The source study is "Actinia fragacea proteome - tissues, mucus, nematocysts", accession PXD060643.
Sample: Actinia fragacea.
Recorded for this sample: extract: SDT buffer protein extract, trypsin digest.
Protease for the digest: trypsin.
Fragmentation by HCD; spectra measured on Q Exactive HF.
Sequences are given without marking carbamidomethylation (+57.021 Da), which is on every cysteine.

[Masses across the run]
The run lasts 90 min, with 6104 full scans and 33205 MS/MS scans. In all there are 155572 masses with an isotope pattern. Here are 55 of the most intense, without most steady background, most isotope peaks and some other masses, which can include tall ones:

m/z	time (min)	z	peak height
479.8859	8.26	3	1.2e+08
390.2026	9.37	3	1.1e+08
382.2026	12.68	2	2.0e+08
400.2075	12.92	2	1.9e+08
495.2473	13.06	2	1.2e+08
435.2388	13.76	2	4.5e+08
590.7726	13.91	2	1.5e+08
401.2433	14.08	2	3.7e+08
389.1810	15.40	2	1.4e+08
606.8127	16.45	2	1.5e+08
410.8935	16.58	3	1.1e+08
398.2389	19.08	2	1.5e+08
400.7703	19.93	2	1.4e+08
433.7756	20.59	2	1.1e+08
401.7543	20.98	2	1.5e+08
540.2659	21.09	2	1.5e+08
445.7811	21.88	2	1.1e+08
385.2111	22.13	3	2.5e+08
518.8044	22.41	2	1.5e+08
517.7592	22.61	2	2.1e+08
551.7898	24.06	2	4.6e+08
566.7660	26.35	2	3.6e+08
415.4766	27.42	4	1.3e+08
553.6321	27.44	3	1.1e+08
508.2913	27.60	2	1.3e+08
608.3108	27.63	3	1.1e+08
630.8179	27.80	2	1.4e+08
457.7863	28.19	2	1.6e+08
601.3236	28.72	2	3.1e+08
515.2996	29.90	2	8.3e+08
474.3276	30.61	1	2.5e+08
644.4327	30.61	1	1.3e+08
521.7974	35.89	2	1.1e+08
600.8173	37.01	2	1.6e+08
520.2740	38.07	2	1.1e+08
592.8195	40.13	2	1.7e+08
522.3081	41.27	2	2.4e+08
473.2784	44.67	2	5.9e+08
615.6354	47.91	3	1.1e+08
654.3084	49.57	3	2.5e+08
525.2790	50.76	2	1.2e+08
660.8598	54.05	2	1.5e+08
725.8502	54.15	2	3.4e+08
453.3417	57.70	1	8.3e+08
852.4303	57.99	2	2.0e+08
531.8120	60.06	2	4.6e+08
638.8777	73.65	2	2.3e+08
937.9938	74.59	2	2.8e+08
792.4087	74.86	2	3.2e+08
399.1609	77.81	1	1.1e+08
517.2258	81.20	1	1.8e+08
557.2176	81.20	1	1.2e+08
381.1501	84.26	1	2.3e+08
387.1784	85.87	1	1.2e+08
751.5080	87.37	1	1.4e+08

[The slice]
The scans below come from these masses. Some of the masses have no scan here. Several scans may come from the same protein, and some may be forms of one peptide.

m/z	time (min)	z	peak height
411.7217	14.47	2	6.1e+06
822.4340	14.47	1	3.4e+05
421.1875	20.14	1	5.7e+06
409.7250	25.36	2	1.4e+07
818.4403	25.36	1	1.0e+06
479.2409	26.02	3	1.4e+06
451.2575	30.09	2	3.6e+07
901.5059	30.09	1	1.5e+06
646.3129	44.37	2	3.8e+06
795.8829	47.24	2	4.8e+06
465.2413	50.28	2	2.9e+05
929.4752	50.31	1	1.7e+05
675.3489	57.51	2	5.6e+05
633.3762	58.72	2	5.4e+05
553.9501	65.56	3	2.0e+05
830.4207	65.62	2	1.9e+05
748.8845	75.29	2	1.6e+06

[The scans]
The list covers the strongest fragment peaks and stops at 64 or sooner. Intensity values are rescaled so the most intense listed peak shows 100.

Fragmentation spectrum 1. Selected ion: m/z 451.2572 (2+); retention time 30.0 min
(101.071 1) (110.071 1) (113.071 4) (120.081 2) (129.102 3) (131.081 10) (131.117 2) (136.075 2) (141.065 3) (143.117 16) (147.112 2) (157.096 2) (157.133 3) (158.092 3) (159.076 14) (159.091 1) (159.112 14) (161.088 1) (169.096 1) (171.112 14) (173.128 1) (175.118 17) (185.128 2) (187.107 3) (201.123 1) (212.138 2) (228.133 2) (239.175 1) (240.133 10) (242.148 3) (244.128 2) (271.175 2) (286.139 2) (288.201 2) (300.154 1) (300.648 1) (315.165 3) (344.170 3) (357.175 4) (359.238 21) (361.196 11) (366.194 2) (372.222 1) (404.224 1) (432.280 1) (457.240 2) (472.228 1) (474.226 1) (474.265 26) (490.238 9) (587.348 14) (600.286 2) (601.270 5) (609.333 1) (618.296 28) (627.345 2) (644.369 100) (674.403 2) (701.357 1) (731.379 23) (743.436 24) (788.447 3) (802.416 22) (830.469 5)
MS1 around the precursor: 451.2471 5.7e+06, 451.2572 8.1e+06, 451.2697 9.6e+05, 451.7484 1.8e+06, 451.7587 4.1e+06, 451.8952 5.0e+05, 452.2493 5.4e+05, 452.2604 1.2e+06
Likeliest peptide: ASVGIDAIR
Est. probability: 0.99
From: Uncharacterized protein LOC116305227 (LOC116305227, A0A6P8IVF0, Actinia tenebrosa)
Peaks accounted for: 175.118 = y1; 288.201 = y2; 359.238 = y3; 474.265 = y4; 587.348 = y5; 644.369 = y6; 743.436 = y7; 372.222 = y7++; 830.469 = y8; 159.076 = b2; 315.165 = b4; 158.092 = y1-NH3; 271.175 = y2-NH3; 457.240 = y4-NH3; 627.345 = y6-NH3; 141.065 = b2-H2O; 240.133 = b3-H2O; 131.081 = a2; 129.102 = VG-CO internal; 143.117 = GI-CO internal; 157.096 = VG internal; 157.133 = AI-CO internal; 159.112 = SV-CO internal; 169.096 = SV-H2O internal; 171.112 = GI internal; 185.128 = AI internal; 187.107 = SV internal; 244.128 = SVG internal; 286.139 = GID internal; 300.154 = IDA internal; 357.175 = GIDA internal

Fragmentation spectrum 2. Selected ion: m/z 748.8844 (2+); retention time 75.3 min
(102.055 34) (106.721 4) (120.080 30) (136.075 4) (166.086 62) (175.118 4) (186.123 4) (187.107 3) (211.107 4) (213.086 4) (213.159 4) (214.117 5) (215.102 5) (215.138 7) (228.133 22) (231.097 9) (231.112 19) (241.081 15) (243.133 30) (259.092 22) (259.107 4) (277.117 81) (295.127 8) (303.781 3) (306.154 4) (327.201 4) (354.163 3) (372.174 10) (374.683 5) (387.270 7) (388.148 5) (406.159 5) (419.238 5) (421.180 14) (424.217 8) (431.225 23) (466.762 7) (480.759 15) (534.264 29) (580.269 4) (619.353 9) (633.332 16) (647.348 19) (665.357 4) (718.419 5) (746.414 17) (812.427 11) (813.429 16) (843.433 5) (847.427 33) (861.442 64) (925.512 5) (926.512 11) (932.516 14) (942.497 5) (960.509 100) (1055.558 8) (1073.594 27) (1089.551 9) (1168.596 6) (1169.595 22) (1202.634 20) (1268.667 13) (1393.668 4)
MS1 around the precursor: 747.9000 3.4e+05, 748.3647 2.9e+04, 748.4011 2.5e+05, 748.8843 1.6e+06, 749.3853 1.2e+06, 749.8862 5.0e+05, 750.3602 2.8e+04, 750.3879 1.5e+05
Likeliest peptide: IPAHDIVDVLEEF
Est. probability: 0.99
From: Uncharacterized protein LOC116305227 (LOC116305227, A0A6P8IVF0, Actinia tenebrosa)
Peaks accounted for: 166.086 = y1; 295.127 = y2; 419.238 = b4; 534.264 = b5; 647.348 = b6; 746.414 = b7; 861.442 = b8; 431.225 = b8++; 960.509 = b9; 480.759 = b9++; 1073.594 = b10; 1202.634 = b11; 277.117 = y2-H2O; 406.159 = y3-H2O; 843.433 = b8-H2O; 942.497 = b9-H2O; 619.353 = a6; 718.419 = a7; 932.516 = a9; 187.107 = VD-CO internal; 213.159 = IV internal; 215.102 = VD internal; 215.138 = LE-CO internal; 231.097 = EE-CO internal; 241.081 = EE-H2O internal; 243.133 = LE internal; 259.092 = EE internal; 306.154 = PAH internal; 354.163 = LEE-H2O internal; 372.174 = LEE internal; 421.180 = PAHD internal; 633.332 = PAHDIV internal; 102.055 = imm. E; 120.080 = imm. F

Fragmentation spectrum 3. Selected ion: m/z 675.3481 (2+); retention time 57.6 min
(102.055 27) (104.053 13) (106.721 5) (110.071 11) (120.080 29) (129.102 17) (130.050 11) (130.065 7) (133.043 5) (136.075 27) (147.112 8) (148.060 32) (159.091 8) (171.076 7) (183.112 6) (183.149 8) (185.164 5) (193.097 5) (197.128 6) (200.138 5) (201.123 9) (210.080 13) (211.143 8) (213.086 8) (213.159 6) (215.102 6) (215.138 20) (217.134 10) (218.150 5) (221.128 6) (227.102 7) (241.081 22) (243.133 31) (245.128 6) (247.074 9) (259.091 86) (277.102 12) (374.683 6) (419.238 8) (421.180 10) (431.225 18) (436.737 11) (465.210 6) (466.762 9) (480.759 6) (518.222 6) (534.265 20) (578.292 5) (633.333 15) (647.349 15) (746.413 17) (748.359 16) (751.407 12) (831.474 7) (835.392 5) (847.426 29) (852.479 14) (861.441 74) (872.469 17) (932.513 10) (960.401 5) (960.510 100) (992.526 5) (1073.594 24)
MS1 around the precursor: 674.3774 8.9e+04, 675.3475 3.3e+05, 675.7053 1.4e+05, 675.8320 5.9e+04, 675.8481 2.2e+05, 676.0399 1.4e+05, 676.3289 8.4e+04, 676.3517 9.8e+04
Relative to scan 2, the neutral mass is about 147.07 Da lighter. The peaks in common include that scan's b5, b6, b7, b8, b8++, b9, b9++ and b10. Moved by the same mass: scan 2's y2 to 148.060 (y1 here).
Likeliest peptide: IPAHDIVDVLEE
Est. probability: 0.99
From: Uncharacterized protein LOC116305227 (LOC116305227, A0A6P8IVF0, Actinia tenebrosa)
Peaks accounted for: 148.060 = y1; 277.102 = y2; 211.143 = b2; 419.238 = b4; 534.265 = b5; 647.349 = b6; 746.413 = b7; 861.441 = b8; 431.225 = b8++; 960.510 = b9; 480.759 = b9++; 1073.594 = b10; 130.050 = y1-H2O; 259.091 = y2-H2O; 183.149 = a2; 932.513 = a9; 185.164 = IV-CO internal; 213.159 = IV internal; 215.102 = VD internal; 215.138 = LE-CO internal; 243.133 = LE internal; 421.180 = PAHD internal; 633.333 = PAHDIV internal; 102.055 = imm. E; 110.071 = imm. H

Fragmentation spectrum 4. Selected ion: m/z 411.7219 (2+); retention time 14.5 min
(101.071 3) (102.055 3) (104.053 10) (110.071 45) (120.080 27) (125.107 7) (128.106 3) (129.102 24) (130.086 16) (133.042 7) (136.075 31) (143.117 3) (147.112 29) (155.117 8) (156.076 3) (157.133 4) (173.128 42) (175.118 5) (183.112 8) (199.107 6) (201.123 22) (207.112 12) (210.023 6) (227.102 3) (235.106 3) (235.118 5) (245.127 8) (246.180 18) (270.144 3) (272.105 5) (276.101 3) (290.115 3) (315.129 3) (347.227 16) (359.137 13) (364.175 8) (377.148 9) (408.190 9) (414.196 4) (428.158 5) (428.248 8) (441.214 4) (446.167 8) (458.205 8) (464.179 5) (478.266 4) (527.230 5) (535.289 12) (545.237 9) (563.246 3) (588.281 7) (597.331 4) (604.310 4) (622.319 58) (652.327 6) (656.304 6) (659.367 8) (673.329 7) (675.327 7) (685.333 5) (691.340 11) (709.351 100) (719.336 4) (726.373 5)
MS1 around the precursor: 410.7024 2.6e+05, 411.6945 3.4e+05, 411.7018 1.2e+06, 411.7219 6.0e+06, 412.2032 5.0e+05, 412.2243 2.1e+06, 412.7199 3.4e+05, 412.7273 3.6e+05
Likeliest peptide: LSSGMTVK
Est. probability: 0.99
From: Uncharacterized protein LOC116305227 (LOC116305227, A0A6P8IVF0, Actinia tenebrosa)
Peaks accounted for: 147.112 = y1; 246.180 = y2; 347.227 = y3; 478.266 = y4; 535.289 = y5; 622.319 = y6; 709.351 = y7; 201.123 = b2; 129.102 = y1-H2O; 130.086 = y1-NH3; 604.310 = y6-H2O; 691.340 = y7-H2O; 183.112 = b2-H2O; 270.144 = b3-H2O; 458.205 = b5-H2O; 173.128 = a2; 272.105 = GMT-H2O internal; 276.101 = SGM internal; 290.115 = GMT internal; 377.148 = SGMT internal; 104.053 = imm. M

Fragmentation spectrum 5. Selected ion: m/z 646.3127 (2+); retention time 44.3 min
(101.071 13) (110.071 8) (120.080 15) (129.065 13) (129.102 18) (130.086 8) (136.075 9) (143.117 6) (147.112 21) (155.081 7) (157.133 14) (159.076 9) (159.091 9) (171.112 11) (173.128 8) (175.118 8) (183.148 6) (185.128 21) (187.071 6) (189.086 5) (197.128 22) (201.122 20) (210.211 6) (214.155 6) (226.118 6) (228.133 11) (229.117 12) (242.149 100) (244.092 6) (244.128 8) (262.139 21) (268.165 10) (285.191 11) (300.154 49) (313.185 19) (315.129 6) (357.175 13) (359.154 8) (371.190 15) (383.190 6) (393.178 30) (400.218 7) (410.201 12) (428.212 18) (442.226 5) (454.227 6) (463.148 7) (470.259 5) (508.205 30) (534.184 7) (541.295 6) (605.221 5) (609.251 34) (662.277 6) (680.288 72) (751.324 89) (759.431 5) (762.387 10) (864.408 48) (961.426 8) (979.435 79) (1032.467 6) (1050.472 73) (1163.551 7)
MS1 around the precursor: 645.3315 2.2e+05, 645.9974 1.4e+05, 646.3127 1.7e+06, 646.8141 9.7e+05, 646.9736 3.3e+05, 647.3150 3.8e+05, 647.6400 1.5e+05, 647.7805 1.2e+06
Likeliest peptide: none found

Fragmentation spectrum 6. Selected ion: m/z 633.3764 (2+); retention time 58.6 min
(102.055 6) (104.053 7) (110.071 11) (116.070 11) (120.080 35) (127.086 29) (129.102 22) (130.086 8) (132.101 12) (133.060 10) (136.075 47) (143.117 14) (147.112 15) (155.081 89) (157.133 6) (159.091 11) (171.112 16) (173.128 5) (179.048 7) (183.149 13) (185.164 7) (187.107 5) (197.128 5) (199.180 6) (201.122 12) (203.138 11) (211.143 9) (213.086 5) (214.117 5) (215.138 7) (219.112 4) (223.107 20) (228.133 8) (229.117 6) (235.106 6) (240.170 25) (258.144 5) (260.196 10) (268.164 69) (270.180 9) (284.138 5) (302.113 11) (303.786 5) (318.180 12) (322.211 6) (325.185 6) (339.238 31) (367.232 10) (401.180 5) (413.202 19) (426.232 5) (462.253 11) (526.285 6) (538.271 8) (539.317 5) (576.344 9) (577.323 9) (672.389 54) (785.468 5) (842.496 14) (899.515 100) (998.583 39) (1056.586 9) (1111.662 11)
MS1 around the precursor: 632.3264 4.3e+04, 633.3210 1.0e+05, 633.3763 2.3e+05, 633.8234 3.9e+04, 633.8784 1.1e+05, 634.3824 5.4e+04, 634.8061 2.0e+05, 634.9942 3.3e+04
Likeliest peptide: GPLVGGLPLSDLK
Est. probability: 0.99
From: Uncharacterized protein LOC116305227 (LOC116305227, A0A6P8IVF0, Actinia tenebrosa)
Peaks accounted for: 147.112 = y1; 260.196 = y2; 462.253 = y4; 672.389 = y6; 785.468 = y7; 842.496 = y8; 899.515 = y9; 998.583 = y10; 1111.662 = y11; 155.081 = b2; 268.164 = b3; 367.232 = b4; 129.102 = y1-H2O; 130.086 = y1-NH3; 576.344 = b7-H2O; 127.086 = a2; 240.170 = a3; 339.238 = a4; 143.117 = GL-CO internal; 171.112 = GL internal; 173.128 = LS-CO internal; 183.149 = PL-CO internal; 201.122 = LS internal; 211.143 = PL internal; 214.117 = VGG internal; 228.133 = GGL internal; 229.117 = DL internal; 270.180 = LVG internal; 325.185 = GGLP internal; 413.202 = PLSD internal; 526.285 = PLSDL internal

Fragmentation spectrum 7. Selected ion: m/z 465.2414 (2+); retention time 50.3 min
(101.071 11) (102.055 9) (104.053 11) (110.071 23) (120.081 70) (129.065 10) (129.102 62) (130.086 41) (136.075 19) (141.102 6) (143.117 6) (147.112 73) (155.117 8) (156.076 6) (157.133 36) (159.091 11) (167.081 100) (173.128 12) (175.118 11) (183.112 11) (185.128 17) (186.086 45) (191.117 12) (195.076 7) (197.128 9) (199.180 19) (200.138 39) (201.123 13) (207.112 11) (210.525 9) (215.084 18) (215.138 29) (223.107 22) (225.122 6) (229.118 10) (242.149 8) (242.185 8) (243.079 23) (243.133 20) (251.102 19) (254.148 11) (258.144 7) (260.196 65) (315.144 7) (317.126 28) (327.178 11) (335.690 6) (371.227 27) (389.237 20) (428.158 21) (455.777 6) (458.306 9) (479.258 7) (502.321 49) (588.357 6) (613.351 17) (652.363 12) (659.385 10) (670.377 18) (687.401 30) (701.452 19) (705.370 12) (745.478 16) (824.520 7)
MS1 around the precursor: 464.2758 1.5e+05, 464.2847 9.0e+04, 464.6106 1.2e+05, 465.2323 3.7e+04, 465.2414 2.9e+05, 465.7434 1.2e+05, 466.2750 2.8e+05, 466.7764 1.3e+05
Likeliest peptide: [Gln->pyro-Glu]-QMGQLELK
Est. probability: 0.99
From: Uncharacterized protein LOC116305227 (LOC116305227, A0A6P8IVF0, Actinia tenebrosa)
Peaks accounted for: 147.112 = y1; 260.196 = y2; 389.237 = y3; 502.321 = y4; 687.401 = y6; 243.079 = b2; 428.158 = b4; 129.102 = y1-H2O; 130.086 = y1-NH3; 242.185 = y2-H2O; 371.227 = y3-H2O; 613.351 = y5-NH3; 670.377 = y6-NH3; 335.690 = y6-NH3++; 215.084 = a2; 317.126 = MGQ internal; 101.071 = imm. Q; 102.055 = imm. E; 104.053 = imm. M

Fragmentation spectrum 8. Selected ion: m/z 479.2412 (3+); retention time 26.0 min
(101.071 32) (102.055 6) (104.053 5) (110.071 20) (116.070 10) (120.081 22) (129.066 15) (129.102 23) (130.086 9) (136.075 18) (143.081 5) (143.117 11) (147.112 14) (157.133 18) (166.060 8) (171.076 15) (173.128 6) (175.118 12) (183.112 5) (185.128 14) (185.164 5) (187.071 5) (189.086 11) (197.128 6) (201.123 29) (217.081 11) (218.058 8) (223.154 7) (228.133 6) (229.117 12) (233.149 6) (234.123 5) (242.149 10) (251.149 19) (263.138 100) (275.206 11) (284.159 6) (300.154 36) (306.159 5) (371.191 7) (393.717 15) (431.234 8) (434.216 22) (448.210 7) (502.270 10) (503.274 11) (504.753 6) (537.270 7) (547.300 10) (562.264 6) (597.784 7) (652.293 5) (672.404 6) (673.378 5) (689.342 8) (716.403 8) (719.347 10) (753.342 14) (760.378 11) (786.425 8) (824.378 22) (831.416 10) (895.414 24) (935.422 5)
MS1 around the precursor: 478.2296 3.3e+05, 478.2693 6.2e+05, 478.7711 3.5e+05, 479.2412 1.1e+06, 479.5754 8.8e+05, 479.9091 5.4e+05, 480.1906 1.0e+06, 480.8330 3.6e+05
Likeliest peptide: no reliable match

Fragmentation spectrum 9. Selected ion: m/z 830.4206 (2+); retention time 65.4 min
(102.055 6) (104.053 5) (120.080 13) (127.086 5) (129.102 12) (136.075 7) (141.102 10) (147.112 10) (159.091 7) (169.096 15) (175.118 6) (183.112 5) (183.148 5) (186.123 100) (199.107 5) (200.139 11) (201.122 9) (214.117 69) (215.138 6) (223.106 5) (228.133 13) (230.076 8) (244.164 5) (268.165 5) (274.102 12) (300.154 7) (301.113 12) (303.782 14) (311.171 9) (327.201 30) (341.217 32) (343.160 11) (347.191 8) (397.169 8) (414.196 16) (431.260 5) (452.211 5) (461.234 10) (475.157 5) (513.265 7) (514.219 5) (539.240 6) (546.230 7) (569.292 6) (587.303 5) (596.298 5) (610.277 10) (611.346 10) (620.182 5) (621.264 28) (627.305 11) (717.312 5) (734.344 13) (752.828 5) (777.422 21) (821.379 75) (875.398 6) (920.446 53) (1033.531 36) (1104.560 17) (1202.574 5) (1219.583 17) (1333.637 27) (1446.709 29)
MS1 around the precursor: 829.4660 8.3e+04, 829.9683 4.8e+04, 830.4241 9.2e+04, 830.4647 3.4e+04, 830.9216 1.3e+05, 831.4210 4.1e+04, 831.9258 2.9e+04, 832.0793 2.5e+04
Likeliest peptide: NVLNDALVSICNAEK
Est. probability: 0.99
From: 40S ribosomal protein S15a-like (LOC116303416, A0A6P8IRB2, Actinia tenebrosa)
Peaks accounted for: 147.112 = y1; 347.191 = y3; 461.234 = y4; 621.264 = y5; 734.344 = y6; 821.379 = y7; 920.446 = y8; 1033.531 = y9; 1104.560 = y10; 1219.583 = y11; 1333.637 = y12; 1446.709 = y13; 214.117 = b2; 327.201 = b3; 627.305 = b6; 129.102 = y1-H2O; 717.312 = y6-NH3; 452.211 = y8-NH3++; 1202.574 = y11-NH3; 539.240 = b5-NH3; 610.277 = b6-NH3; 186.123 = a2; 183.112 = SI-H2O internal; 200.139 = LN-CO internal; 201.122 = SI internal; 228.133 = LN internal; 230.076 = ND internal; 300.154 = DAL internal; 301.113 = NDA internal; 343.160 = LND internal; 414.196 = LNDA internal; 475.157 = CNAE internal; 102.055 = imm. E

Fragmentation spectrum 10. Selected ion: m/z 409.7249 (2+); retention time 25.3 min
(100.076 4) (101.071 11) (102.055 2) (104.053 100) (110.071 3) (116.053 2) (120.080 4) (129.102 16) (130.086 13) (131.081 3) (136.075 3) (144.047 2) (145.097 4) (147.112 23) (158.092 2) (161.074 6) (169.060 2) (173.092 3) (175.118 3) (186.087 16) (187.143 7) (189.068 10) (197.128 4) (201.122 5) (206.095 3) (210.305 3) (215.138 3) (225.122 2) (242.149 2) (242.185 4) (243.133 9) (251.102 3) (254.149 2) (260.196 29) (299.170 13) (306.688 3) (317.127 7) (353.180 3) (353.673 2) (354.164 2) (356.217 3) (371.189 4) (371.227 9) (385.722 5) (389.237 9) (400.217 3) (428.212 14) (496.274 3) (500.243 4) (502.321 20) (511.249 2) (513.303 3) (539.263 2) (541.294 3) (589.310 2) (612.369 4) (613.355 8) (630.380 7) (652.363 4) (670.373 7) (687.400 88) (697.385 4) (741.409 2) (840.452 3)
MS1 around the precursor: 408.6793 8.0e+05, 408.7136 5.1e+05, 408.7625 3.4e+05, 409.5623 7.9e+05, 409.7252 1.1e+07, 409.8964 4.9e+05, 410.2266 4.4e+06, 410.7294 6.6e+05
Against scan 7, the neutral mass is about 111.03 Da lighter. The peaks in common include that scan's y1, y2, y3, y4 and y6. Shifted by that mass: scan 7's b4 to 317.127 (b3 here).
Likeliest peptide: MGQLELK
Est. probability: 0.99
From: Uncharacterized protein LOC116305227 (LOC116305227, A0A6P8IVF0, Actinia tenebrosa)
Peaks accounted for: 147.112 = y1; 260.196 = y2; 389.237 = y3; 502.321 = y4; 630.380 = y5; 687.400 = y6; 189.068 = b2; 317.127 = b3; 129.102 = y1-H2O; 130.086 = y1-NH3; 242.185 = y2-H2O; 371.227 = y3-H2O; 612.369 = y5-H2O; 613.355 = y5-NH3; 306.688 = y5-H2O++; 670.373 = y6-NH3; 161.074 = a2; 158.092 = GQ-CO internal; 186.087 = GQ internal; 215.138 = LE-CO internal; 225.122 = LE-H2O internal; 242.149 = QL internal; 243.133 = LE internal; 299.170 = GQL internal; 353.180 = QLE-H2O internal; 356.217 = LEL internal; 371.189 = QLE internal; 428.212 = GQLE internal; 101.071 = imm. Q; 102.055 = imm. E; 104.053 = imm. M

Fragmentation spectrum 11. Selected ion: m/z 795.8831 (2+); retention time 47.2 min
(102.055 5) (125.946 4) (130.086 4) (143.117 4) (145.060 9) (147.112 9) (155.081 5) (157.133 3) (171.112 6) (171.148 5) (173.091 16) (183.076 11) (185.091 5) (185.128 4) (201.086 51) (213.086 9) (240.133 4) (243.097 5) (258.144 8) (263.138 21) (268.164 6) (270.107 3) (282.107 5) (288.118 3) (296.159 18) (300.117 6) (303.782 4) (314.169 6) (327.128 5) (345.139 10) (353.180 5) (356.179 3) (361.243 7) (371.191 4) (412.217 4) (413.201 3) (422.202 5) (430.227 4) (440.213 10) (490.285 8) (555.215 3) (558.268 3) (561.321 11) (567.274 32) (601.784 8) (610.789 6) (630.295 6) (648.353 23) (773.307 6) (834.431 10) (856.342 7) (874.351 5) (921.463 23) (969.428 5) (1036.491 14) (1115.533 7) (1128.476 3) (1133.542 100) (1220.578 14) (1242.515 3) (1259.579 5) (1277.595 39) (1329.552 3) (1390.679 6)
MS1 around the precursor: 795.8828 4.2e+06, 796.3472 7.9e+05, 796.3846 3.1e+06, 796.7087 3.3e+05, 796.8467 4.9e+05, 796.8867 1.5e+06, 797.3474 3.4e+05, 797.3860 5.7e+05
Likeliest peptide: EALGSPDSWSAETIK
Est. probability: 0.99
From: Uncharacterized protein LOC116305227 (LOC116305227, A0A6P8IVF0, Actinia tenebrosa)
Peaks accounted for: 147.112 = y1; 361.243 = y3; 490.285 = y4; 561.321 = y5; 648.353 = y6; 834.431 = y7; 921.463 = y8; 1036.491 = y9; 1133.542 = y10; 567.274 = y10++; 1220.578 = y11; 610.789 = y11++; 1277.595 = y12; 1390.679 = y13; 201.086 = b2; 314.169 = b3; 371.191 = b4; 130.086 = y1-NH3; 1115.533 = y10-H2O; 558.268 = y10-H2O++; 601.784 = y11-H2O++; 1259.579 = y12-H2O; 630.295 = y12-H2O++; 183.076 = b2-H2O; 296.159 = b3-H2O; 353.180 = b4-H2O; 440.213 = b5-H2O; 102.055 = a1; 173.091 = a2; 143.117 = LG-CO internal; 145.060 = GS internal; 157.133 = AL-CO internal; 171.112 = LG internal; 185.091 = SP internal; 185.128 = AL internal; 213.086 = PD internal; 240.133 = LGS-H2O internal; 258.144 = LGS internal; 270.107 = SAE-H2O internal; 282.107 = SPD-H2O internal; 288.118 = SAE internal; 300.117 = SPD internal

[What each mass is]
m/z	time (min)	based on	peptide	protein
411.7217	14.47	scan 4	LSSGMTVK	Uncharacterized protein LOC116305227 (A0A6P8IVF0)
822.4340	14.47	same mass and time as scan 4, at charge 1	LSSGMTVK	Uncharacterized protein LOC116305227 (A0A6P8IVF0)
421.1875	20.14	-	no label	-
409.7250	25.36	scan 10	MGQLELK	Uncharacterized protein LOC116305227 (A0A6P8IVF0)
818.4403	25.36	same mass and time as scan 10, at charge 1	MGQLELK	Uncharacterized protein LOC116305227 (A0A6P8IVF0)
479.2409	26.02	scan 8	no label	-
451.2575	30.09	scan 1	ASVGIDAIR	Uncharacterized protein LOC116305227 (A0A6P8IVF0)
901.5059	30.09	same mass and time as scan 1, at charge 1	ASVGIDAIR	Uncharacterized protein LOC116305227 (A0A6P8IVF0)
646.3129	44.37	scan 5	no label	-
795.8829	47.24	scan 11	EALGSPDSWSAETIK	Uncharacterized protein LOC116305227 (A0A6P8IVF0)
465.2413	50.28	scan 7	[Gln->pyro-Glu]-QMGQLELK	Uncharacterized protein LOC116305227 (A0A6P8IVF0)
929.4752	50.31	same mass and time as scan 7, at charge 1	[Gln->pyro-Glu]-QMGQLELK	Uncharacterized protein LOC116305227 (A0A6P8IVF0)
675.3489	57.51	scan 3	IPAHDIVDVLEE	Uncharacterized protein LOC116305227 (A0A6P8IVF0)
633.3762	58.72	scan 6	GPLVGGLPLSDLK	Uncharacterized protein LOC116305227 (A0A6P8IVF0)
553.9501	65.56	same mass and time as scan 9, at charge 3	NVLNDALVSICNAEK	40S ribosomal protein S15a-like (A0A6P8IRB2)
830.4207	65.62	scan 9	NVLNDALVSICNAEK	40S ribosomal protein S15a-like (A0A6P8IRB2)
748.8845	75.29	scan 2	IPAHDIVDVLEEF	Uncharacterized protein LOC116305227 (A0A6P8IVF0)

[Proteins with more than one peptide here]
- Scans 1, 2, 3, 4, 6, 7, 10 and 11: 8 peptides of Uncharacterized protein LOC116305227 (LOC116305227, A0A6P8IVF0, Actinia tenebrosa). These scans cover residues 94-102, 317-324, 360-374, 439-451, 585-597 and 664-671 of its 761 residues.